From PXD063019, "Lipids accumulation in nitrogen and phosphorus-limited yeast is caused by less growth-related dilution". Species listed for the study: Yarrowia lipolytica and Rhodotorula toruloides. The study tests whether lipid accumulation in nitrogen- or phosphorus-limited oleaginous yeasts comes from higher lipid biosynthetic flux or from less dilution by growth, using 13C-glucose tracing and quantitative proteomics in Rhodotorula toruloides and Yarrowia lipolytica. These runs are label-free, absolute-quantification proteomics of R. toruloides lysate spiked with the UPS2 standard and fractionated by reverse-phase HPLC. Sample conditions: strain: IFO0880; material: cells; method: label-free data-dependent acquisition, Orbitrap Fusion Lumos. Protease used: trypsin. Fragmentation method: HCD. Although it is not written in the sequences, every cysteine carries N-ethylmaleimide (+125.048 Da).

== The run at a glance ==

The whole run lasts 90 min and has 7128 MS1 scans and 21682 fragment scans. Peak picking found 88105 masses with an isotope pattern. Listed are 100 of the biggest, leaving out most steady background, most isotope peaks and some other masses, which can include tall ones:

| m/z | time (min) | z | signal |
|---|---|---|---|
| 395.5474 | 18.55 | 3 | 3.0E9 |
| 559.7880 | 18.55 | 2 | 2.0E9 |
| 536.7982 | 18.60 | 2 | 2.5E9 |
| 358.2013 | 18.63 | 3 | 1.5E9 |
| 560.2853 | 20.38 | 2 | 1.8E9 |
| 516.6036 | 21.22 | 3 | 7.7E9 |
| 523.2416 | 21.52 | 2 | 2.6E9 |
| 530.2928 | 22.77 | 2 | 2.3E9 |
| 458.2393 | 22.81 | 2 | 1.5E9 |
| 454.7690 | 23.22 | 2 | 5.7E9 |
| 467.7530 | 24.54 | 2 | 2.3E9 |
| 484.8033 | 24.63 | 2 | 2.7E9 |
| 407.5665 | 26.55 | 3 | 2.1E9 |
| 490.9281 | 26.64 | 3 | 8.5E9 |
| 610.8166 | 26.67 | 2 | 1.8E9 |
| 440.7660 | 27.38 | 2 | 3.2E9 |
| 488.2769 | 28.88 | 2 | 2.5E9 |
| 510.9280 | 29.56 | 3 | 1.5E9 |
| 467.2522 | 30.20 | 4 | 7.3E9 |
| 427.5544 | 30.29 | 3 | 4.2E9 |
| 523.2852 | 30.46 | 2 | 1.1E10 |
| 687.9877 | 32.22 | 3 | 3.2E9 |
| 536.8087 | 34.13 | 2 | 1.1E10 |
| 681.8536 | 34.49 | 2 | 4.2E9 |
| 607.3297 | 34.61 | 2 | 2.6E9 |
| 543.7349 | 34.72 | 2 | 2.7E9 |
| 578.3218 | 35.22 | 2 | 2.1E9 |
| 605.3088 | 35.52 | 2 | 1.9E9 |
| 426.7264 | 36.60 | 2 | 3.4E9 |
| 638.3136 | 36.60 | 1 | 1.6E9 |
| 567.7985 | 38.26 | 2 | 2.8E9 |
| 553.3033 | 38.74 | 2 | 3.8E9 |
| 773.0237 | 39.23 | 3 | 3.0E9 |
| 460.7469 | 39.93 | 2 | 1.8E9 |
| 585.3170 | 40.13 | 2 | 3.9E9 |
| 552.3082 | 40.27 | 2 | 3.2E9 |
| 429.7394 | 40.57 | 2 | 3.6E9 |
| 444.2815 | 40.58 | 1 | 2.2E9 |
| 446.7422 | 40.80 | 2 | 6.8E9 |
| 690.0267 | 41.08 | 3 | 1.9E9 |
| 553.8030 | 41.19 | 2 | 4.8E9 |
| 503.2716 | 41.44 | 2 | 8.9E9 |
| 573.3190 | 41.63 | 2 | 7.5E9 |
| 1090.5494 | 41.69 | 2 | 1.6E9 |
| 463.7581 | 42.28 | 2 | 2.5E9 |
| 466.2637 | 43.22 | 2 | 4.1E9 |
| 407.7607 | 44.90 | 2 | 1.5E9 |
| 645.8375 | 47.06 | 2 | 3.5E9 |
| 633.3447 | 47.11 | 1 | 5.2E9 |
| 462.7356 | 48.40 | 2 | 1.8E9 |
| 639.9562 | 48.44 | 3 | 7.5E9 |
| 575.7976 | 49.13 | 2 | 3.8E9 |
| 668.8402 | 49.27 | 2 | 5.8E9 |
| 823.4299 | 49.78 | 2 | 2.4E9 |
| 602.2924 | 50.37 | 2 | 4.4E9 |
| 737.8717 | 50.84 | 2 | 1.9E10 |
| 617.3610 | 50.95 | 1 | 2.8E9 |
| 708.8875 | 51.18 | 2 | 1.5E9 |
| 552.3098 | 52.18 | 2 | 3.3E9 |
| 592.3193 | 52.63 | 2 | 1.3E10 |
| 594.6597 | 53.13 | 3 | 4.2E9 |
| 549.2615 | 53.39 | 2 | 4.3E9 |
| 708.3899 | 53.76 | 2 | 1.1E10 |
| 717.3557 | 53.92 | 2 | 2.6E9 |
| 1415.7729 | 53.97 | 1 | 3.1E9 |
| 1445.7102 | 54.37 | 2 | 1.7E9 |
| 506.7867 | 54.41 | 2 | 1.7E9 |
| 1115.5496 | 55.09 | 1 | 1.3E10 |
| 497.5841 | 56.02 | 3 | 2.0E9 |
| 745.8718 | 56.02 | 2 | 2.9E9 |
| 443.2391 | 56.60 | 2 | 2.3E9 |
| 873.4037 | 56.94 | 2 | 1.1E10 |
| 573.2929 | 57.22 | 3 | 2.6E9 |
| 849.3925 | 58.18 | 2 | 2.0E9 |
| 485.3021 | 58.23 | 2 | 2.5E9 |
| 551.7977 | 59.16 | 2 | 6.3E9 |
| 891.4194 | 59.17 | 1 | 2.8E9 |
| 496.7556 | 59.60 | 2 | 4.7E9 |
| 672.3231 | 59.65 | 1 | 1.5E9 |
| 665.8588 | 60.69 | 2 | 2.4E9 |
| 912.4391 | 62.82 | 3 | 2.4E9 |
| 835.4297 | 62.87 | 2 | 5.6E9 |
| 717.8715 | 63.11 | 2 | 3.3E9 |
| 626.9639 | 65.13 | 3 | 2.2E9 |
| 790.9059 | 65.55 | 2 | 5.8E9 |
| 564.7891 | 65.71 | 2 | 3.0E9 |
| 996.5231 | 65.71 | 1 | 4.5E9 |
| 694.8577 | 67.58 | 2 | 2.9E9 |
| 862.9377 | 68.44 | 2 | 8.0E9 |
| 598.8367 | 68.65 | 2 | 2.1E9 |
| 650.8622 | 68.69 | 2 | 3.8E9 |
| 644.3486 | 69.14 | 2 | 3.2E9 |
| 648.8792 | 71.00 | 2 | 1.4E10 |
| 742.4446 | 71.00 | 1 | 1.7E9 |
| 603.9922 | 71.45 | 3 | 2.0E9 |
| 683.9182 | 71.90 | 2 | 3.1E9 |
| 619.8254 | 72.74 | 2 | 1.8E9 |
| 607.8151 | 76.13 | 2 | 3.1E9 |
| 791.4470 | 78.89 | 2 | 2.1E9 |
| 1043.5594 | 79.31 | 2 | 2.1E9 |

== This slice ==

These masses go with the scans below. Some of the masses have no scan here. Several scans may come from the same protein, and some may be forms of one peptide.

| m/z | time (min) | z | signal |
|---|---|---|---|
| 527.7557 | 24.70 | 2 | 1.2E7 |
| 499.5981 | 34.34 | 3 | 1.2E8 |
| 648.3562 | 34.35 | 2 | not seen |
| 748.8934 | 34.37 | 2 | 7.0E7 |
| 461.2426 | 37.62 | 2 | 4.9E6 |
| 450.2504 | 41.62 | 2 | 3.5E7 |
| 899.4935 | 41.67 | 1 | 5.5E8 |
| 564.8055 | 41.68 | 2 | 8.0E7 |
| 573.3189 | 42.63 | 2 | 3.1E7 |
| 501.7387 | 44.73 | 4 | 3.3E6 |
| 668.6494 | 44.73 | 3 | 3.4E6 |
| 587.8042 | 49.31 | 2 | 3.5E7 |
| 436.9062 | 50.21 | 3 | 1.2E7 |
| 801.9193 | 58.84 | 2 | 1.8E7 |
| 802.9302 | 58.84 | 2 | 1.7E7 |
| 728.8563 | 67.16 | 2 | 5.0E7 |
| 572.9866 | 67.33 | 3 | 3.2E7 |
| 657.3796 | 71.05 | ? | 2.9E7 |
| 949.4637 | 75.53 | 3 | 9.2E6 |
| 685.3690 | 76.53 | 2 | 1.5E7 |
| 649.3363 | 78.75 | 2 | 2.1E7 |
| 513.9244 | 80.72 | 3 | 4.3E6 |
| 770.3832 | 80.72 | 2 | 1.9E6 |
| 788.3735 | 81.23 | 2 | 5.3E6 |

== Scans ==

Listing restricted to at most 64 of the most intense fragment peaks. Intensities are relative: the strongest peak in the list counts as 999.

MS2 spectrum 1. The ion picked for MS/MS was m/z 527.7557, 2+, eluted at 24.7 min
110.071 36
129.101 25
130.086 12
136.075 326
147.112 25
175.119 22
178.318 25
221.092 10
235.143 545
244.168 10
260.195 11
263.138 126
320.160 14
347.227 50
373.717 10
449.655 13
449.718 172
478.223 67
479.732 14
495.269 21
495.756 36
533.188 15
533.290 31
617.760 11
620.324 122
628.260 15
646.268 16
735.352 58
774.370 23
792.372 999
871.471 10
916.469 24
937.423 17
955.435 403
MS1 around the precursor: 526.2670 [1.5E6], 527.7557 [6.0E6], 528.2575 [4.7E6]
Labelled peaks: 147.112 y1 +K, 260.195 y2 +L, 347.227 y3 +S, 533.290 y5 +GE, 620.324 y6 +S, 735.352 y7 +D, 792.372 y8 +G, 955.435 y9 +Y, 478.223 y9²⁺, 263.138 b2 +VY, 320.160 b3 +G, 129.101 y1-H2O, 130.086 y1-NH3, 774.370 y8-H2O, 937.423 y9-H2O, 235.143 a2, 221.092 internal YG, 136.075 imm Y
Best hit: VYGDSGESLK
Estimated confidence: 0.99
From: a variant or close relative of Mini-chromosome maintenance complex-binding protein (Rt10032_c16g5595, A0A511KMH3)

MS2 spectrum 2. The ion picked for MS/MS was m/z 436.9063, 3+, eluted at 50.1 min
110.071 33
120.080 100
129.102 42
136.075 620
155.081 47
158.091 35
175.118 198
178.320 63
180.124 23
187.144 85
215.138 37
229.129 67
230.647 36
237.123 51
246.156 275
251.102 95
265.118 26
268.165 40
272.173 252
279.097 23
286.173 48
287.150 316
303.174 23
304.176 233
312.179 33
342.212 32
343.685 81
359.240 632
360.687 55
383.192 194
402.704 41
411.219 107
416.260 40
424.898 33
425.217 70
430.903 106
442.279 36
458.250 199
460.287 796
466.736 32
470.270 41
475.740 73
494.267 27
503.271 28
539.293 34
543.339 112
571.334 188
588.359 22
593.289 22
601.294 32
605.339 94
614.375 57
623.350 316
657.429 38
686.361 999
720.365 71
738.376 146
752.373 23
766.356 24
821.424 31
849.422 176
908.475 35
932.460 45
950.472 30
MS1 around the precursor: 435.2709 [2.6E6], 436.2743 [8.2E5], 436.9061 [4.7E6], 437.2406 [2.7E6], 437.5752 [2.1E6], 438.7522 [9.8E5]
Labelled peaks: 175.118 y1 +R, 246.156 y2 +A, 359.240 y3 +L, 180.124 y3²⁺, 460.287 y4 +T, 230.647 y4²⁺, 623.350 y5 +Y, 312.179 y5²⁺, 738.376 y6 +D, 908.475 y8 +GL, 503.271 y9²⁺ +P, 304.176 b2 +FR, 458.250 b4 +PG, 571.334 b5 +L, 286.173 b5²⁺, 686.361 b6 +D, 343.685 b6²⁺, 849.422 b7 +Y, 425.217 b7²⁺, 950.472 b8 +T, 475.740 b8²⁺, 158.091 y1-NH3, 229.129 y2-NH3, 342.212 y3-NH3, 442.279 y4-H2O, 605.339 y5-H2O, 303.174 y5-H2O²⁺, 720.365 y6-H2O, 360.687 y6-H2O²⁺, 494.267 y9-H2O²⁺, 287.150 b2-NH3, 932.460 b8-H2O, 466.736 b8-H2O²⁺, 543.339 a5, 821.424 a7, 430.903 prec-H2O³⁺, 155.081 internal PG, 187.144 internal TL-CO, 215.138 internal TL, 237.123 internal YT-CO, 251.102 internal DY-CO, 265.118 internal YT, 268.165 internal PGL, 279.097 internal DY, 383.192 internal PGLD, 120.080 imm F, 136.075 imm Y
Best hit: FRPGLDYTLAR
Estimated confidence: 0.99
From: uS12 prolyl 3,4-dihydroxylase (FGENESH: predicted gene_3.55, A0A0K3CA50)

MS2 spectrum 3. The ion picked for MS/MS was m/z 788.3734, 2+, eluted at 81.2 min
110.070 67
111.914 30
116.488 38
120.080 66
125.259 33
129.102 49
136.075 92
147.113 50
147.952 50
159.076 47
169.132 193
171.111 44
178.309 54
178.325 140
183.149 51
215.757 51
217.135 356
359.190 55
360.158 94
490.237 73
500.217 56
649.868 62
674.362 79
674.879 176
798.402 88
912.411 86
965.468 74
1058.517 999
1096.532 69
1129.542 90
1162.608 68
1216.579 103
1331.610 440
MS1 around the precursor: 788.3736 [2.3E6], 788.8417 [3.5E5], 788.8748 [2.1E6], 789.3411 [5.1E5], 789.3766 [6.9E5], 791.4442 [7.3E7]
Labelled peaks: 147.113 y1 +K, 798.402 y6, 1058.517 y8 +PY, 1129.542 y9 +A, 1216.579 y10 +S, 1331.610 y11 +D, 360.158 b3 +LMD, 129.102 y1-H2O, 500.217 b5-H2O, 217.135 a2, 159.076 internal SA, 120.080 imm F, 136.075 imm Y
Best hit: LMDSAPYFFDEIK
Estimated confidence: 0.99
From: G protein alpha subunit (FGENESH: predicted gene_9.290, A0A0K3CJE4)

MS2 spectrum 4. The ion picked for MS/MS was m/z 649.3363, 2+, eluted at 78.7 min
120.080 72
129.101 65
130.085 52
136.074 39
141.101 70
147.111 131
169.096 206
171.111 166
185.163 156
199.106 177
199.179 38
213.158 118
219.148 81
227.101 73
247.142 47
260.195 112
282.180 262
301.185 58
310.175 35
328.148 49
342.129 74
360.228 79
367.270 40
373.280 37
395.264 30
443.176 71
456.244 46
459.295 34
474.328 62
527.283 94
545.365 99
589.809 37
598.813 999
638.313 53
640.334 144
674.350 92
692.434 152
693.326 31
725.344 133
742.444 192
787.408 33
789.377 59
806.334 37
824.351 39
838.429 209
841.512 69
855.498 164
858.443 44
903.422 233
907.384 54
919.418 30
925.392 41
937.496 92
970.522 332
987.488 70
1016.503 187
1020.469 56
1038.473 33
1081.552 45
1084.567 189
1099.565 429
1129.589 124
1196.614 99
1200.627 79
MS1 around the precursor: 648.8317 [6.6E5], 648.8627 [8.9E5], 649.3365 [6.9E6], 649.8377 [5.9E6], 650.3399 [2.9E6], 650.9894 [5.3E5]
Labelled peaks: 147.111 y1 +K, 260.195 y2 +L, 373.280 y3 +I, 474.328 y4 +T, 545.365 y5 +A, 692.434 y6 +F, 855.498 y7 +Y, 970.522 y8 +D, 1099.565 y9 +E, 1196.614 y10 +P, 598.813 y10²⁺, 199.106 b2 +TP, 328.148 b3 +E, 443.176 b4 +D, 824.351 b7 +YFA, 925.392 b8 +T, 1038.473 b9 +I, 129.101 y1-H2O, 130.085 y1-NH3, 1081.552 y9-H2O, 589.809 y10-H2O²⁺, 806.334 b7-H2O, 907.384 b8-H2O, 1020.469 b9-H2O, 171.111 a2, 640.334 prec-H2O²⁺, 227.101 internal PE, 342.129 internal PED, 120.080 imm F, 136.074 imm Y
Best hit: TPEDYFATILK
Estimated confidence: 0.99
From: Ubiquitin thioesterase OTU (FGENESH: predicted gene_7.202, A0A0K3CL79)

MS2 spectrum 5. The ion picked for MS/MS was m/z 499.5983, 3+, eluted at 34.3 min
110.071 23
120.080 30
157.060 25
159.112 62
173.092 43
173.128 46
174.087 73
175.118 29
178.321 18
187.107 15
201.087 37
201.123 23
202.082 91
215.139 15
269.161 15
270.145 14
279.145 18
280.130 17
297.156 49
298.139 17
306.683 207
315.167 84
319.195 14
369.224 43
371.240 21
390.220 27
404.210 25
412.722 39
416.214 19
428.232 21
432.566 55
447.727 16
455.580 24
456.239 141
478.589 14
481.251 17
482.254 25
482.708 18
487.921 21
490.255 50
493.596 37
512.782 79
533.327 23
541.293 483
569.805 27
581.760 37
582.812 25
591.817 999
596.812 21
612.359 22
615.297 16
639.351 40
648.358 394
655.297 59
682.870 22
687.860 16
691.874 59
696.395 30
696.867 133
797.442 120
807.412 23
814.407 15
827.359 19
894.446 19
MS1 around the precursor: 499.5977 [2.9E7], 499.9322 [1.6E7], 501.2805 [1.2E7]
Labelled peaks: 175.118 y1 +R, 369.224 y3 +PP, 612.359 y5 +SR, 306.683 y5²⁺, 412.722 y7²⁺ +PD, 456.239 y8²⁺ +S, 512.782 y9²⁺ +I, 541.293 y10²⁺ +G, 591.817 y11²⁺ +T, 648.358 y12²⁺ +L, 691.874 y13²⁺ +S, 202.082 b2 +NS, 315.167 b3 +L, 416.214 b4 +T, 807.412 y7-NH3, 404.210 y7-NH3²⁺, 894.446 y8-NH3, 447.727 y8-NH3²⁺, 582.812 y11-H2O²⁺, 639.351 y12-H2O²⁺, 682.870 y13-H2O²⁺, 297.156 b3-H2O, 298.139 b3-NH3, 174.087 a2, 493.596 prec-H2O³⁺, 173.128 internal SL-CO, 201.123 internal SL, 215.139 internal LT
Best hit: NSLTGISPDSRPPR
Estimated confidence: 0.99
From: BY PROTMAP: gi|472586600|gb|EMS24119.1| endothelin-converting enzyme, metalloendopeptidase [Rhodosporidium toruloides NP11] gi|647398005|emb|CDR41541.1| RHTO0S06e02828g1_1 [Rhodosporidium toruloides] (FGENESH: predicted gene_3.298, A0A0K3CFK0)

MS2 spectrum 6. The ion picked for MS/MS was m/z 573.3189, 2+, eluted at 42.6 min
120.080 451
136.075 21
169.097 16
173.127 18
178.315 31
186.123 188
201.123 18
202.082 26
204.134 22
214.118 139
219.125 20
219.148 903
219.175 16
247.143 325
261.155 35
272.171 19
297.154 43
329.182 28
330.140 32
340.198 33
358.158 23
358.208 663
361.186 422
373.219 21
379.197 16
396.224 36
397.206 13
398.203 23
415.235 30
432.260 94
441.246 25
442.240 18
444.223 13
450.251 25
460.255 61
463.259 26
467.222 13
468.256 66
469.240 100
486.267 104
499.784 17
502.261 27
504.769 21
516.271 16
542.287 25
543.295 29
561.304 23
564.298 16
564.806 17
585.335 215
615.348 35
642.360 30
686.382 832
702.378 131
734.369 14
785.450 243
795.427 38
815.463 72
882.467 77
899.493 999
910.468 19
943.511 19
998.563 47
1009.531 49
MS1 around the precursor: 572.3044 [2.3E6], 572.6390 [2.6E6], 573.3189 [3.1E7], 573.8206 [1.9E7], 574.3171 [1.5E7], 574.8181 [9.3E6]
Labelled peaks: 204.134 y2 +GK, 261.155 y3 +G, 358.208 y4 +P, 486.267 y5 +Q, 585.335 y6 +V, 686.382 y7 +T, 785.450 y8 +V, 899.493 y9 +N, 450.251 y9²⁺, 998.563 y10 +V, 499.784 y10²⁺, 247.143 b2 +FV, 361.186 b3 +N, 460.255 b4 +V, 561.304 b5 +T, 186.123 y2-H2O, 340.198 y4-H2O, 469.240 y5-NH3, 882.467 y9-NH3, 441.246 y9-H2O²⁺, 442.240 b4-H2O, 543.295 b5-H2O, 642.360 b6-H2O, 219.148 a2, 432.260 a4, 564.806 prec-NH3²⁺, 173.127 internal VT-CO, 201.123 internal VT, 214.118 internal VN, 329.182 internal TVQ, 120.080 imm F
Best hit: FVNVTVQPGGK
Estimated confidence: 0.99
From: Mini-chromosome maintenance complex-binding protein (Rt10032_c16g5595, A0A511KMH3)

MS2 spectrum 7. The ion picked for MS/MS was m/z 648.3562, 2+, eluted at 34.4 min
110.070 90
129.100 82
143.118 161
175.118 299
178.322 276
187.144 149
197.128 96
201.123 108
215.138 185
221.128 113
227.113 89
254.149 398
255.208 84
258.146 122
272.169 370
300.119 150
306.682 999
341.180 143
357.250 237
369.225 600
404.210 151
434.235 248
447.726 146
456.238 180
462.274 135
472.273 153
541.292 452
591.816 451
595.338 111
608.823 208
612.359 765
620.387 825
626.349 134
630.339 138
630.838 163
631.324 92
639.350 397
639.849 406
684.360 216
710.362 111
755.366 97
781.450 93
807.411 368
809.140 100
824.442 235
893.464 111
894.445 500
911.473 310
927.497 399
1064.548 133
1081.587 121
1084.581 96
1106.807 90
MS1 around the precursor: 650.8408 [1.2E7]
Against scan 5, the neutral mass is about 201.08 Da lighter. Recurring here: that scan's y1, y3, y5, y8²⁺, y10²⁺ and y11²⁺. Shifted by that mass: scan 5's b4 to 215.138 (b2 here).
Labelled peaks: 175.118 y1 +R, 272.169 y2 +P, 369.225 y3 +P, 612.359 y5 +SR, 824.442 y7 +PD, 911.473 y8 +S, 456.238 y8²⁺, 1081.587 y10 +GI, 541.292 y10²⁺, 591.816 y11²⁺ +T, 215.138 b2 +LT, 472.273 b5 +GIS, 684.360 b7 +PD, 927.497 b9 +SR, 595.338 y5-NH3, 710.362 y6-NH3, 807.411 y7-NH3, 404.210 y7-NH3²⁺, 893.464 y8-H2O, 894.445 y8-NH3, 447.726 y8-NH3²⁺, 1064.548 y10-NH3, 197.128 b2-H2O, 254.149 b3-H2O, 187.144 a2, 639.350 prec-H2O²⁺, 639.849 prec-NH3²⁺, 201.123 internal IS, 258.146 internal GIS, 300.119 internal SPD
Best hit: LTGISPDSRPPR
Estimated confidence: 0.99
From: BY PROTMAP: gi|472586600|gb|EMS24119.1| endothelin-converting enzyme, metalloendopeptidase [Rhodosporidium toruloides NP11] gi|647398005|emb|CDR41541.1| RHTO0S06e02828g1_1 [Rhodosporidium toruloides] (FGENESH: predicted gene_3.298, A0A0K3CFK0)

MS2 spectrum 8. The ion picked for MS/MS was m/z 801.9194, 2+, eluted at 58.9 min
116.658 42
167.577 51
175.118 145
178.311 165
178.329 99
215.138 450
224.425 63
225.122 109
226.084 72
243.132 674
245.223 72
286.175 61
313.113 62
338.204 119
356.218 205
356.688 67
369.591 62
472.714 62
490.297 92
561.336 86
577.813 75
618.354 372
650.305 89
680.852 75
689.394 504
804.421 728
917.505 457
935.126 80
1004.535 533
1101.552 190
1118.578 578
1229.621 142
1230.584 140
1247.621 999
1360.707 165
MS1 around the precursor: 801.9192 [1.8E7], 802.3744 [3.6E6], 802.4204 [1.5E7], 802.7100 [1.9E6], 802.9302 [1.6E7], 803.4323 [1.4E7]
Labelled peaks: 175.118 y1 +R, 490.297 y4 +TTI, 561.336 y5 +A, 618.354 y6 +G, 689.394 y7 +A, 804.421 y8 +D, 917.505 y9 +L, 1004.535 y10 +S, 1118.578 y11 +N, 1247.621 y12 +E, 1360.707 y13 +I, 680.852 y13²⁺, 243.132 b2 +EL, 356.218 b3 +I, 1101.552 y11-NH3, 1229.621 y12-H2O, 1230.584 y12-NH3, 225.122 b2-H2O, 338.204 b3-H2O, 215.138 a2
Best hit: ELIENSLDAGATTIR
Estimated confidence: 0.99
From: DNA mismatch repair protein S5 domain-containing protein (AAT19DRAFT_9461, A0A2T0A293)

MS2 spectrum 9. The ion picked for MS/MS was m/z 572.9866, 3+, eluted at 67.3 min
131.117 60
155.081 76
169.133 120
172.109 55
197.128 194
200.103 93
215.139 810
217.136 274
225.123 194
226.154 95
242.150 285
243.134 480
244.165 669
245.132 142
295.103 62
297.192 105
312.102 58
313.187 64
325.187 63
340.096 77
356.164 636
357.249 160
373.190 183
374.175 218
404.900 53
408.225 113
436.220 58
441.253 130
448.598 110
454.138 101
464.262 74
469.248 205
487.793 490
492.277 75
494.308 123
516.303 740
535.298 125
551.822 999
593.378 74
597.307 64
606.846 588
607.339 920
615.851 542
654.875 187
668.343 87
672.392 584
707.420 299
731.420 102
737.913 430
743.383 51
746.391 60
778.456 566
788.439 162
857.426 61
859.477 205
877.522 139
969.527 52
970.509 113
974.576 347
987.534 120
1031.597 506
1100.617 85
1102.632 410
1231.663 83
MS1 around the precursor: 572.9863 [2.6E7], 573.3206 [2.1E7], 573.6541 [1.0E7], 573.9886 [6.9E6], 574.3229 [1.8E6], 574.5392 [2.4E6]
Labelled peaks: 244.165 y2 +PK, 357.249 y3 +L, 494.308 y4 +H, 593.378 y5 +V, 297.192 y5²⁺, 707.420 y6 +N, 778.456 y7 +A, 877.522 y8 +V, 974.576 y9 +P, 487.793 y9²⁺, 1031.597 y10 +G, 516.303 y10²⁺, 1102.632 y11 +A, 551.822 y11²⁺, 615.851 y12²⁺ +Q, 672.392 y13²⁺ +L, 448.598 y13³⁺, 737.913 y14²⁺ +M, 492.277 y14³⁺, 243.134 b2 +EL, 374.175 b3 +M, 226.154 y2-H2O, 607.339 y12-NH3²⁺, 225.123 b2-H2O, 356.164 b3-H2O, 469.248 b4-H2O, 597.307 b5-H2O, 668.343 b6-H2O, 215.139 a2, 155.081 internal GP, 169.133 internal PV-CO, 172.109 internal QA-CO, 197.128 internal PV, 200.103 internal QA, 217.136 internal LM-CO, 242.150 internal LQ, 245.132 internal LM, 313.187 internal LQA, 325.187 internal AGPV, 373.190 internal MLQ, 464.262 internal NVHL
Best hit: ELMLQAGPVANVHLPK
Estimated confidence: 0.99
From: Splicing factor 3B subunit 4 (Rt10032_c16g5684, A0A511KMU6)

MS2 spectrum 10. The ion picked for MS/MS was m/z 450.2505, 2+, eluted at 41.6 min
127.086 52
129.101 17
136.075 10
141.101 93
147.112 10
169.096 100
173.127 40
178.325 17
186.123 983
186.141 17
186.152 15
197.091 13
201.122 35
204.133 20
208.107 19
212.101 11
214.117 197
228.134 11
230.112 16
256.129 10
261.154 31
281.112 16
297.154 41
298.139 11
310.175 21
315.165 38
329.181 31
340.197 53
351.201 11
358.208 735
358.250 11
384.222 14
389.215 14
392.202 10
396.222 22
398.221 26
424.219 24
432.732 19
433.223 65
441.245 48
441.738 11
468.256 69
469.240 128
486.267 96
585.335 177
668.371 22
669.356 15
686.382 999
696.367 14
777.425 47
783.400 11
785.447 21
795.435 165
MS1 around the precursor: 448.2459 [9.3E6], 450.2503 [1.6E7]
Relative to scan 6, this peptide measures about 246.14 Da lighter. The peaks in common include that scan's y2, y3, y4, y5, y6, y7 and y8. Moved by the same mass: scan 6's b4 to 214.117 (b2 here), b5 to 315.165 (b3 here).
Labelled peaks: 147.112 y1 +K, 204.133 y2 +G, 261.154 y3 +G, 358.208 y4 +P, 486.267 y5 +Q, 585.335 y6 +V, 686.382 y7 +T, 785.447 y8 +V, 214.117 b2 +NV, 315.165 b3 +T, 696.367 b7, 129.101 y1-H2O, 340.197 y4-H2O, 469.240 y5-NH3, 668.371 y7-H2O, 669.356 y7-NH3, 384.222 y8-H2O²⁺, 197.091 b2-NH3, 297.154 b3-H2O, 298.139 b3-NH3, 396.222 b4-H2O, 186.123 a2, 441.245 prec-H2O²⁺, 441.738 prec-NH3²⁺, 173.127 internal VT-CO, 201.122 internal VT, 212.101 internal PGG, 228.134 internal VQ, 329.181 internal TVQ
Best hit: NVTVQPGGK
Estimated confidence: 0.99
From: Mini-chromosome maintenance complex-binding protein (Rt10032_c16g5595, A0A511KMH3)

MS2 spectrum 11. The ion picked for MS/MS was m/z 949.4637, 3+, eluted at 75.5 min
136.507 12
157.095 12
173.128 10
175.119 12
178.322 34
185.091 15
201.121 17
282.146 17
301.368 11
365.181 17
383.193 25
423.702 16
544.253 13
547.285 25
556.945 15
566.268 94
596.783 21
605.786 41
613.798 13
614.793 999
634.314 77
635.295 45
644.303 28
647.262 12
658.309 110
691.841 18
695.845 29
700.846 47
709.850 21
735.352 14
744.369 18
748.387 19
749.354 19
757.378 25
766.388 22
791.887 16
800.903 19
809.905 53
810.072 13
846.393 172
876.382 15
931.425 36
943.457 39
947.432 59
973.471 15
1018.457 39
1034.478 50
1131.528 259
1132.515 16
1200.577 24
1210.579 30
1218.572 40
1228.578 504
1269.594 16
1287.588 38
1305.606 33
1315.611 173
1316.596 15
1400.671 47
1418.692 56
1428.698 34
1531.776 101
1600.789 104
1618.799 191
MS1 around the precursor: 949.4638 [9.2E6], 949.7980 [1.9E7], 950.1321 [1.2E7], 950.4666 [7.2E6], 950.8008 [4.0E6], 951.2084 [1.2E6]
Labelled peaks: 175.119 y1 +R, 547.285 y5, 634.314 y6 +S, 846.393 y8 +PD, 423.702 y8²⁺, 1034.478 y10 +ST, 1228.578 y12 +PP, 614.793 y12²⁺, 1315.611 y13 +S, 658.309 y13²⁺, 1428.698 y14 +L, 876.382 b9, 947.432 b10 +A, 1018.457 b11 +A, 1131.528 b12 +L, 566.268 b12²⁺, 1218.572 b13 +S, 1305.606 b14 +S, 1418.692 b15 +L, 709.850 b15²⁺, 1531.776 b16 +L, 766.388 b16²⁺, 1618.799 b17 +S, 809.905 b17²⁺, 1210.579 y12-H2O, 605.786 y12-H2O²⁺, 1200.577 b13-H2O, 1287.588 b14-H2O, 644.303 b14-H2O²⁺, 1400.671 b15-H2O, 700.846 b15-H2O²⁺, 757.378 b16-H2O²⁺, 1600.789 b17-H2O, 800.903 b17-H2O²⁺, 943.457 prec-H2O³⁺, 157.095 internal SP-CO, 173.128 internal LS-CO, 185.091 internal SP, 201.121 internal LS, 282.146 internal SPP, 383.193 internal PPST
Best hit: GTSSGSYVHAALSSLLSPPSTPDSPSTSR
Estimated confidence: 0.99
From: BY PROTMAP: gi|472582346|gb|EMS20038.1| cytosolic Fe-S cluster assembly factor NAR1 [Rhodosporidium toruloides NP11] gi|647400251|emb|CDR45544.1| RHTO0S11e01816g1_1 [Rhodosporidium toruloides] (FGENESH: predicted gene_3.64, A0A0K3CAS8)

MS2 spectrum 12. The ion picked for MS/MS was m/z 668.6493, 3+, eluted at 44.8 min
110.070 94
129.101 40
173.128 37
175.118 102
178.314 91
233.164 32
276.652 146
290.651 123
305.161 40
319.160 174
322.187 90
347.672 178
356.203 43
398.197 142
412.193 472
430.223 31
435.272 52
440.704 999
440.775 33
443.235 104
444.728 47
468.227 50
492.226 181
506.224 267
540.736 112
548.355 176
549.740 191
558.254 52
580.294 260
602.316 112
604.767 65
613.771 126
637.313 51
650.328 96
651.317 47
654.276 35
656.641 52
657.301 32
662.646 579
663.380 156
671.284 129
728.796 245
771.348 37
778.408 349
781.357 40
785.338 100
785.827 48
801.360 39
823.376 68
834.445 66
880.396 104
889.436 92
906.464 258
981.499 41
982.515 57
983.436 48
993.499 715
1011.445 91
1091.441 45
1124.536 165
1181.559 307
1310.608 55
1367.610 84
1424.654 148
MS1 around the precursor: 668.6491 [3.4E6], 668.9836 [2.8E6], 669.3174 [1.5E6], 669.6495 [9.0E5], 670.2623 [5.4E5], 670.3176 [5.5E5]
Labelled peaks: 175.118 y1 +R, 322.187 y2 +F, 435.272 y3 +L, 548.355 y4 +L, 663.380 y5 +D, 778.408 y6 +D, 906.464 y7 +Q, 993.499 y8 +S, 1124.536 y9 +M, 1181.559 y10 +G, 1310.608 y11 +E, 1367.610 y12 +G, 1424.654 y13 +G, 781.357 y14²⁺ +H, 356.203 b3 +RQA, 443.235 b4 +S, 580.294 b5 +H, 290.651 b5²⁺, 637.313 b6 +G, 319.160 b6²⁺, 347.672 b7²⁺ +G, 823.376 b8 +E, 412.193 b8²⁺, 880.396 b9 +G, 440.704 b9²⁺, 1011.445 b10 +M, 506.224 b10²⁺, 549.740 b11²⁺ +S, 613.771 b12²⁺ +Q, 671.284 b13²⁺ +D, 728.796 b14²⁺ +D, 785.338 b15²⁺ +L, 305.161 y2-NH3, 889.436 y7-NH3, 444.728 y7-H2O²⁺, 540.736 b11-H2O²⁺, 604.767 b12-H2O²⁺, 662.646 prec-H2O³⁺, 110.070 imm H
Best hit: RQASHGGEGMSQDDLLFR
Estimated confidence: 0.99
From: a variant or close relative of Mini-chromosome maintenance complex-binding protein (Rt10032_c16g5595, A0A511KMH3)

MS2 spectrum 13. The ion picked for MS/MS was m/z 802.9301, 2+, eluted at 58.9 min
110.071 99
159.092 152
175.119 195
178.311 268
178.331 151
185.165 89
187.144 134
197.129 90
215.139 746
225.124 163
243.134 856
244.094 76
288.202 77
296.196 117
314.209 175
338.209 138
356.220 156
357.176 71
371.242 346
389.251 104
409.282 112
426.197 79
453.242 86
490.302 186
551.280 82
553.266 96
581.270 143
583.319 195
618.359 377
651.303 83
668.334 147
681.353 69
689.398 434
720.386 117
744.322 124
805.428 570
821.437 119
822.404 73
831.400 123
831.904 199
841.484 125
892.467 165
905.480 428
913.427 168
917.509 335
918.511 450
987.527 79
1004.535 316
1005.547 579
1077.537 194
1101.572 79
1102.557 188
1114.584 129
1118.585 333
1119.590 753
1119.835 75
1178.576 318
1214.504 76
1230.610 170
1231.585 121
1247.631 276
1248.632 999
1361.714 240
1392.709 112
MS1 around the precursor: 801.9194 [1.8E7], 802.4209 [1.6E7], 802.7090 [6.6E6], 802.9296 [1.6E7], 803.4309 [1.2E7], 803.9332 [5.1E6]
Labelled peaks: 175.119 y1 +R, 288.202 y2 +I, 389.251 y3 +T, 490.302 y4 +T, 618.359 y6 +GA, 689.398 y7 +A, 917.509 y9 +LD, 1004.535 y10 +S, 1118.585 y11 +N, 1247.631 y12 +E, 243.134 b2 +EL, 356.220 b3 +I, 371.242 y3-H2O, 987.527 y10-NH3, 1101.572 y11-NH3, 551.280 y11-NH3²⁺, 1230.610 y12-NH3, 225.124 b2-H2O, 338.209 b3-H2O, 668.334 b6-H2O, 215.139 a2, 244.094 internal DAG, 357.176 internal IEN, 918.511 y9 iso1, 1005.547 y10 iso1, 1119.590 y11 iso1, 1248.632 y12 iso1
Best hit: ELIENSLDAGATTIR isolated at M+2
Estimated confidence: 0.90
From: DNA mismatch repair protein S5 domain-containing protein (AAT19DRAFT_9461, A0A2T0A293)

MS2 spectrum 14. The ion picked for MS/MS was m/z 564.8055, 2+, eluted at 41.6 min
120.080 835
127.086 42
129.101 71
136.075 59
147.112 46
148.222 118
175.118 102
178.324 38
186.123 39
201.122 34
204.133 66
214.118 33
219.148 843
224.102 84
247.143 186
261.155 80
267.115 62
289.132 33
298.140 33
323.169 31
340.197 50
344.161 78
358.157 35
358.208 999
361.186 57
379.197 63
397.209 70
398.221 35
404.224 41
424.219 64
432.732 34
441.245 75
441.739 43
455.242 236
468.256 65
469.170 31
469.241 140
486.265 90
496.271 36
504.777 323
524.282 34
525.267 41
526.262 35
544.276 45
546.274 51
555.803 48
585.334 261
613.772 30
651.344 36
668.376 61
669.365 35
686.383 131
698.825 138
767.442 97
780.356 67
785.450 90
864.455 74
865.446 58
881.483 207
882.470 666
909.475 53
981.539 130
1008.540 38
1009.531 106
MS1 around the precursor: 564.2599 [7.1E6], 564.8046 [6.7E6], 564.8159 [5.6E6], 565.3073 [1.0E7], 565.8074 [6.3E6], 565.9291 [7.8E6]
Relative to scan 6, the neutral mass is about 17.03 Da lighter. Recurring here: that scan's b2, y2, y3, y4, y5, y6, y7 and y8. Shifted by that mass, divided by the ion's charge: that scan's b3 to 344.161, b5 to 544.276, y9 to 882.470, y9²⁺ to 441.739, y10 to 981.539.
Labelled peaks: 147.112 y1 +K, 204.133 y2 +G, 261.155 y3 +G, 358.208 y4 +P, 486.265 y5 +Q, 585.334 y6 +V, 686.383 y7 +T, 785.450 y8 +V, 882.470 y9 +N(-nh3), 441.739 y9²⁺, 981.539 y10 +V, 247.143 b2 +FV, 344.161 b3 +N(-nh3), 544.276 b5 +VT, 129.101 y1-H2O, 186.123 y2-H2O, 340.197 y4-H2O, 469.241 y5-NH3, 668.376 y7-H2O, 669.365 y7-NH3, 767.442 y8-H2O, 864.455 y9-H2O, 865.446 y9-NH3, 432.732 y9-H2O²⁺, 526.262 b5-H2O, 219.148 a2, 555.803 prec-H2O²⁺, 201.122 internal VT, 298.140 internal N(-nh3)VT, 397.209 internal VN(-nh3)VT, 120.080 imm F
Best hit: FVN(-nh3)VTVQPGGK
Estimated confidence: 0.75
Also possible: something unlisted 0.25
From: Mini-chromosome maintenance complex-binding protein (Rt10032_c16g5595, A0A511KMH3), if the peptide is right

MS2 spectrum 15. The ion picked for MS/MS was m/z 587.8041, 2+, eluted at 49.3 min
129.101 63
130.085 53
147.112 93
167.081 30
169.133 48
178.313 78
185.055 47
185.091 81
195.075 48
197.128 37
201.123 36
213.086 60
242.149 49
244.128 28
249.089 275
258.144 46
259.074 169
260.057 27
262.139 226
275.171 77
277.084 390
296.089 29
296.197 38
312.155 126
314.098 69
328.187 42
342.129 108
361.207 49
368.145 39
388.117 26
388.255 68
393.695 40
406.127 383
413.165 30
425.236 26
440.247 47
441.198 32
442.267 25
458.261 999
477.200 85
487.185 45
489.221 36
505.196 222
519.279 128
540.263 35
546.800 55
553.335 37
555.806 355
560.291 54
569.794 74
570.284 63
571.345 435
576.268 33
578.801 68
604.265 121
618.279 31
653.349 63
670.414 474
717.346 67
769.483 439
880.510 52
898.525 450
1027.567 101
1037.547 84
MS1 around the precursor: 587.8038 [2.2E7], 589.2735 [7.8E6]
Labelled peaks: 147.112 y1 +K, 262.139 y2 +D, 361.207 y3 +V, 458.261 y4 +P, 571.345 y5 +L, 670.414 y6 +V, 769.483 y7 +V, 898.525 y8 +E, 1027.567 y9 +E, 277.084 b2 +M(ox)E, 406.127 b3 +E, 505.196 b4 +V, 604.265 b5 +V, 717.346 b6 +L, 129.101 y1-H2O, 130.085 y1-NH3, 244.128 y2-H2O, 440.247 y4-H2O, 553.335 y5-H2O, 880.510 y8-H2O, 213.086 b2-CH4SO, 259.074 b2-H2O, 342.129 b3-CH4SO, 388.117 b3-H2O, 441.198 b4-CH4SO, 487.185 b4-H2O, 540.263 b5-CH4SO, 653.349 b6-CH4SO, 249.089 a2, 477.200 a4, 576.268 a5, 555.806 prec-CH4SO²⁺, 578.801 prec-H2O²⁺, 169.133 internal PV-CO, 197.128 internal PV, 312.155 internal PVD, 328.187 internal EVV, 425.236 internal LPVD
Best hit: M(ox)EEVVLPVDK
Estimated confidence: 0.99
From: type I protein arginine methyltransferase (RHTO0S_21e02674g, A0A061BHV1)

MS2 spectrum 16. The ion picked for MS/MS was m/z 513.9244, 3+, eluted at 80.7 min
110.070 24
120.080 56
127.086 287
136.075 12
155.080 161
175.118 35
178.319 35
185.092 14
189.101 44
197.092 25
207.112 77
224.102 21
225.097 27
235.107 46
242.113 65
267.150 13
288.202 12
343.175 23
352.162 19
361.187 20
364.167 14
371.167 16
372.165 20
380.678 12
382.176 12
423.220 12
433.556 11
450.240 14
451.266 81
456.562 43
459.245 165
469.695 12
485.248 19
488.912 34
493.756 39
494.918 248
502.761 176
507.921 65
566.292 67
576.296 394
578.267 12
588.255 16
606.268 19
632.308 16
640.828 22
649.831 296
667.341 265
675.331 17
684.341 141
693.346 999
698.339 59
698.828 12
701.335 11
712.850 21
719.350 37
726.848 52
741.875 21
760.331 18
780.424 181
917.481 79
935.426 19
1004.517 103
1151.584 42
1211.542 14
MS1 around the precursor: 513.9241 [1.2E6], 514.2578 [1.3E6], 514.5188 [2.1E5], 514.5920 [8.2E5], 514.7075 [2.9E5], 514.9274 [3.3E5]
Labelled peaks: 175.118 y1 +R, 288.202 y2 +L, 451.266 y3 +Y, 566.292 y4 +D, 667.341 y5 +T, 780.424 y6 +L, 917.481 y7 +H, 459.245 y7²⁺, 1004.517 y8 +S, 502.761 y8²⁺, 1151.584 y9 +F, 576.296 y9²⁺, 649.831 y10²⁺ +F, 433.556 y10³⁺, 693.346 y11²⁺ +S, 741.875 y12²⁺ +P, 494.918 y12³⁺, 155.080 b2 +GP, 242.113 b3 +S, 760.331 b7, 380.678 b7²⁺, 450.240 y7-H2O²⁺, 493.756 y8-H2O²⁺, 640.828 y10-H2O²⁺, 684.341 y11-H2O²⁺, 224.102 b3-H2O, 371.167 b4-H2O, 127.086 a2, 507.921 prec-H2O³⁺, 185.092 internal PS, 207.112 internal SF-CO, 225.097 internal SH, 235.107 internal SF, 364.167 internal SFF-H2O, 372.165 internal FSH, 382.176 internal SFF, 485.248 internal FSHL, 110.070 imm H, 120.080 imm F, 136.075 imm Y
Best hit: GPSFFSHLTDYLR
Estimated confidence: 0.99
From: Galactosyltransferase-domain containing protein (FGENESH: predicted gene_2.672, A0A0K3CAG9)

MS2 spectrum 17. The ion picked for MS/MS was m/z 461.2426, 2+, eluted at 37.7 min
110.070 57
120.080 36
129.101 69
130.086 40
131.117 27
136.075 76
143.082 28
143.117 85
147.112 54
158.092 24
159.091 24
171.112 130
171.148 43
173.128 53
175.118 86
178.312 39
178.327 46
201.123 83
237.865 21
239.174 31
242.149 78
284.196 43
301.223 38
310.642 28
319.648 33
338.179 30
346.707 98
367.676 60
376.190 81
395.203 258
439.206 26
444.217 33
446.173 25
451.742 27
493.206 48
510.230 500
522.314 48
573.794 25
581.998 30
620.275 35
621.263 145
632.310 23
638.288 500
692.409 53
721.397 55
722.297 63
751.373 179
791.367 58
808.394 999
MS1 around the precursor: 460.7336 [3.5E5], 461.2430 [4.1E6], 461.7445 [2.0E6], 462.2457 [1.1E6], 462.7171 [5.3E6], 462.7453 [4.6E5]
Labelled peaks: 175.118 y1 +R, 338.179 y2 +Y, 395.203 y3 +G, 510.230 y4 +N(deam), 638.288 y5 +Q, 319.648 y5²⁺, 751.373 y6 +L, 376.190 y6²⁺, 808.394 y7 +G, 171.112 b2 +IG, 284.196 b3 +L, 158.092 y1-NH3, 493.206 y4-NH3, 621.263 y5-NH3, 367.676 y6-NH3²⁺, 791.367 y7-NH3, 143.117 a2, 242.149 internal LQ, 136.075 imm Y
Best hit: IGLQN(deam)GYR
Estimated confidence: 0.99
From: BY PROTMAP: gi|472584787|gb|EMS22362.1| aldo/keto reductase [Rhodosporidium toruloides NP11] gi|647401078|emb|CDR47047.1| RHTO0S13e05160g1_1 [Rhodosporidium toruloides] (FGENESH: predicted gene_18.99, A0A0K3CS68)

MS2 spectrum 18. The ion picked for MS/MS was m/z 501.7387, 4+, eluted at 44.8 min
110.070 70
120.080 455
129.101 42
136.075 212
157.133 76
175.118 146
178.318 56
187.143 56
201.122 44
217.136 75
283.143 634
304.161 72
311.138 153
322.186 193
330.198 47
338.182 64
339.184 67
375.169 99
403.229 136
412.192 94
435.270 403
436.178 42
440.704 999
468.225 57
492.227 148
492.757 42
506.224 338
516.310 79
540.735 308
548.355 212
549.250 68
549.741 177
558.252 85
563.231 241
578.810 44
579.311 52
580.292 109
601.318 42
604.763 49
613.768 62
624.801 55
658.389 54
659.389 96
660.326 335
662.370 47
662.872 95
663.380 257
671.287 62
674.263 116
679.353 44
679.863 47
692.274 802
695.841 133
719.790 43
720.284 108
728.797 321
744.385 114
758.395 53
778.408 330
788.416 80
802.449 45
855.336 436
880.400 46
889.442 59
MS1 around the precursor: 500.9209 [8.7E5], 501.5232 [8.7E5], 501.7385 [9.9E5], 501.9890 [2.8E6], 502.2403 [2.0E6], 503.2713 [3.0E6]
Same neutral mass as scan 12, in a different charge state and at about the same time. The peaks in common include scan 12's b13²⁺, b14²⁺, y1, y2, y3, y4, y5 and y6.
Labelled peaks: 175.118 y1 +R, 322.186 y2 +F, 435.270 y3 +L, 548.355 y4 +L, 663.380 y5 +D, 778.408 y6 +D, 580.292 b5, 412.192 b8²⁺ +GGE, 880.400 b9 +G, 440.704 b9²⁺, 506.224 b10²⁺ +M, 549.741 b11²⁺ +S, 613.768 b12²⁺ +Q, 671.287 b13²⁺ +D, 728.797 b14²⁺ +D, 889.442 y7-NH3, 540.735 b11-H2O²⁺, 604.763 b12-H2O²⁺, 719.790 b14-H2O²⁺, 720.284 b14-NH3²⁺, 110.070 imm H, 120.080 imm F
Best hit: RQASHGGEGMSQDDLLFR
Estimated confidence: 0.99
From: a variant or close relative of Mini-chromosome maintenance complex-binding protein (Rt10032_c16g5595, A0A511KMH3)

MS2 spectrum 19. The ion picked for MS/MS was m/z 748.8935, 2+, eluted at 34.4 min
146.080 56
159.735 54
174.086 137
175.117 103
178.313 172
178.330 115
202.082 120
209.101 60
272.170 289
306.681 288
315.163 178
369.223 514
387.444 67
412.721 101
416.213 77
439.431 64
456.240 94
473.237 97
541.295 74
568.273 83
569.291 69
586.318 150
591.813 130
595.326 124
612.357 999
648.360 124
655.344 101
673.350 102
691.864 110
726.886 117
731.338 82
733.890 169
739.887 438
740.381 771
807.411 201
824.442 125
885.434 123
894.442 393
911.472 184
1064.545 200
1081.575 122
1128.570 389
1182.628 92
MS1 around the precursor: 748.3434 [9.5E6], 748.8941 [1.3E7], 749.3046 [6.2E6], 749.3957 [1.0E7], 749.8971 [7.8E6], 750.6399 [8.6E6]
Same neutral mass as scan 5, at another charge and at about the same time. The peaks in common include scan 5's y3, y5, y7²⁺, y8²⁺, y10²⁺, y11²⁺, y12²⁺ and y13²⁺.
Labelled peaks: 175.117 y1 +R, 272.170 y2 +P, 369.223 y3 +P, 612.357 y5 +SR, 824.442 y7 +PD, 412.721 y7²⁺, 911.472 y8 +S, 456.240 y8²⁺, 1081.575 y10 +GI, 541.295 y10²⁺, 1182.628 y11 +T, 591.813 y11²⁺, 648.360 y12²⁺ +L, 691.864 y13²⁺ +S, 202.082 b2 +NS, 315.163 b3 +L, 416.213 b4 +T, 473.237 b5 +G, 586.318 b6 +I, 673.350 b7 +S, 885.434 b9 +PD, 1128.570 b11 +SR, 595.326 y5-NH3, 807.411 y7-NH3, 894.442 y8-NH3, 1064.545 y10-NH3, 569.291 b6-NH3, 655.344 b7-H2O, 174.086 a2, 739.887 prec-H2O²⁺, 740.381 prec-NH3²⁺
Best hit: NSLTGISPDSRPPR
Estimated confidence: 0.99
From: BY PROTMAP: gi|472586600|gb|EMS24119.1| endothelin-converting enzyme, metalloendopeptidase [Rhodosporidium toruloides NP11] gi|647398005|emb|CDR41541.1| RHTO0S06e02828g1_1 [Rhodosporidium toruloides] (FGENESH: predicted gene_3.298, A0A0K3CFK0)

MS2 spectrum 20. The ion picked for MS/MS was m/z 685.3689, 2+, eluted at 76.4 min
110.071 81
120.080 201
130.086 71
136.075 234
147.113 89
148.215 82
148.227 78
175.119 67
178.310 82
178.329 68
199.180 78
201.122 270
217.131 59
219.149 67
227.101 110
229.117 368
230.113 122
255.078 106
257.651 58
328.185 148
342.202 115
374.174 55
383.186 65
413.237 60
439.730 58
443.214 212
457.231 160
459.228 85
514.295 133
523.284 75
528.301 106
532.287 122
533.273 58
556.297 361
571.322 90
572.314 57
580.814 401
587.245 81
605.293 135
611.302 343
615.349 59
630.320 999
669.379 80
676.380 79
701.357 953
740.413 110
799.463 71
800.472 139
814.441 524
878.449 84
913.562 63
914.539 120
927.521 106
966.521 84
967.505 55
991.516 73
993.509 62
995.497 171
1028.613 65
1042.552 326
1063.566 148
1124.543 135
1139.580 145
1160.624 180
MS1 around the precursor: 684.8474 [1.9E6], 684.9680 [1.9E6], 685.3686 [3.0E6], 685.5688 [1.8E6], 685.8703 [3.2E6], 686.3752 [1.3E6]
Labelled peaks: 175.119 y1 +R, 533.273 y5, 630.320 y6 +P, 701.357 y7 +A, 814.441 y8 +I, 927.521 y9 +L, 1042.552 y10 +D, 229.117 b2 +DL, 328.185 b3 +V, 443.214 b4 +D, 556.297 b5 +L, 669.379 b6 +I, 740.413 b7 +A, 201.122 a2, 528.301 a5, 342.202 internal DLI, 413.237 internal DLIA
Best hit: DLVDLIAPPSSSR
Estimated confidence: 0.99
From: Galactosyltransferase-domain containing protein (FGENESH: predicted gene_2.672, A0A0K3CAG9)

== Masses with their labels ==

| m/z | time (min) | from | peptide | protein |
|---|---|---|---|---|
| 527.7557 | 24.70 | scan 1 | VYGDSGESLK | a variant or close relative of Mini-chromosome maintenance complex-binding protein (A0A511KMH3) |
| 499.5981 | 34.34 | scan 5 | NSLTGISPDSRPPR | BY PROTMAP: gi|472586600|gb|EMS24119.1| endothelin-converting enzyme, metalloendopeptidase [Rhodosporidium toruloides NP11] gi|647398005|emb|CDR41541.1| RHTO0S06e02828g1_1 [Rhodosporidium toruloides] (A0A0K3CFK0) |
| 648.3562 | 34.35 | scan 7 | LTGISPDSRPPR | BY PROTMAP: gi|472586600|gb|EMS24119.1| endothelin-converting enzyme, metalloendopeptidase [Rhodosporidium toruloides NP11] gi|647398005|emb|CDR41541.1| RHTO0S06e02828g1_1 [Rhodosporidium toruloides] (A0A0K3CFK0) |
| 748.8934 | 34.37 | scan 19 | NSLTGISPDSRPPR | BY PROTMAP: gi|472586600|gb|EMS24119.1| endothelin-converting enzyme, metalloendopeptidase [Rhodosporidium toruloides NP11] gi|647398005|emb|CDR41541.1| RHTO0S06e02828g1_1 [Rhodosporidium toruloides] (A0A0K3CFK0) |
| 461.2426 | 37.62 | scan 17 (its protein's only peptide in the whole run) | IGLQN(deam)GYR | BY PROTMAP: gi|472584787|gb|EMS22362.1| aldo/keto reductase [Rhodosporidium toruloides NP11] gi|647401078|emb|CDR47047.1| RHTO0S13e05160g1_1 [Rhodosporidium toruloides] (A0A0K3CS68) (rests on one peptide) |
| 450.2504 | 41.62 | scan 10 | NVTVQPGGK | Mini-chromosome maintenance complex-binding protein (A0A511KMH3) |
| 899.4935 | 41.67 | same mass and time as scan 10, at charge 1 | NVTVQPGGK | Mini-chromosome maintenance complex-binding protein (A0A511KMH3) |
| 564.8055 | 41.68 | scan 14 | FVN(-nh3)VTVQPGGK (uncertain) | Mini-chromosome maintenance complex-binding protein (A0A511KMH3), if the peptide is right |
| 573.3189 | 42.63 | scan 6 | FVNVTVQPGGK | Mini-chromosome maintenance complex-binding protein (A0A511KMH3) |
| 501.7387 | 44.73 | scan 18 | RQASHGGEGMSQDDLLFR | a variant or close relative of Mini-chromosome maintenance complex-binding protein (A0A511KMH3) |
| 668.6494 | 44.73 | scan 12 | RQASHGGEGMSQDDLLFR | a variant or close relative of Mini-chromosome maintenance complex-binding protein (A0A511KMH3) |
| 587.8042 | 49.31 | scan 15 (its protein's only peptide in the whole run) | M(ox)EEVVLPVDK | type I protein arginine methyltransferase (A0A061BHV1) (rests on one peptide) |
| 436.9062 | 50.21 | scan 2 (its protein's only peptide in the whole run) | FRPGLDYTLAR | uS12 prolyl 3,4-dihydroxylase (A0A0K3CA50) (rests on one peptide) |
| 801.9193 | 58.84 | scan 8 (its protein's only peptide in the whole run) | ELIENSLDAGATTIR | DNA mismatch repair protein S5 domain-containing protein (A0A2T0A293) (rests on one peptide) |
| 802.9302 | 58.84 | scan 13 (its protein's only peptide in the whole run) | ELIENSLDAGATTIR isolated at M+2 | DNA mismatch repair protein S5 domain-containing protein (A0A2T0A293) (rests on one peptide) |
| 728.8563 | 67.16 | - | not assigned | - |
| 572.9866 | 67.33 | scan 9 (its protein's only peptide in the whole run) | ELMLQAGPVANVHLPK | Splicing factor 3B subunit 4 (A0A511KMU6) (rests on one peptide) |
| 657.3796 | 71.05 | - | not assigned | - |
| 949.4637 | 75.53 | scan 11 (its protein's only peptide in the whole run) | GTSSGSYVHAALSSLLSPPSTPDSPSTSR | BY PROTMAP: gi|472582346|gb|EMS20038.1| cytosolic Fe-S cluster assembly factor NAR1 [Rhodosporidium toruloides NP11] gi|647400251|emb|CDR45544.1| RHTO0S11e01816g1_1 [Rhodosporidium toruloides] (A0A0K3CAS8) (rests on one peptide) |
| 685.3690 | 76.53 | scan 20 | DLVDLIAPPSSSR | Galactosyltransferase-domain containing protein (A0A0K3CAG9) |
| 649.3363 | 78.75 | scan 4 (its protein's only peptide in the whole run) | TPEDYFATILK | Ubiquitin thioesterase OTU (A0A0K3CL79) (rests on one peptide) |
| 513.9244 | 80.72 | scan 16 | GPSFFSHLTDYLR | Galactosyltransferase-domain containing protein (A0A0K3CAG9) |
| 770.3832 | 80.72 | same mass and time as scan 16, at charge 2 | GPSFFSHLTDYLR | Galactosyltransferase-domain containing protein (A0A0K3CAG9) |
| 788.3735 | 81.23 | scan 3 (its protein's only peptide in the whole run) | LMDSAPYFFDEIK | G protein alpha subunit (A0A0K3CJE4) (rests on one peptide) |

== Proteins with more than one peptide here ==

- Scans 1, 6, 10, 12 and 18: 4 peptides of Mini-chromosome maintenance complex-binding protein (Rt10032_c16g5595, A0A511KMH3) or of its close relatives. Scan 14 may belong here too.
- Scans 5, 7 and 19: 2 peptides of BY PROTMAP: gi|472586600|gb|EMS24119.1| endothelin-converting enzyme, metalloendopeptidase [Rhodosporidium toruloides NP11] gi|647398005|emb|CDR41541.1| RHTO0S06e02828g1_1 [Rhodosporidium toruloides] (FGENESH: predicted gene_3.298, A0A0K3CFK0). These scans cover residues 511-524 of its 879 residues.
- Scans 16 and 20: 2 peptides of Galactosyltransferase-domain containing protein (FGENESH: predicted gene_2.672, A0A0K3CAG9). These scans cover residues 461-473 and 720-732 of its 1090 residues.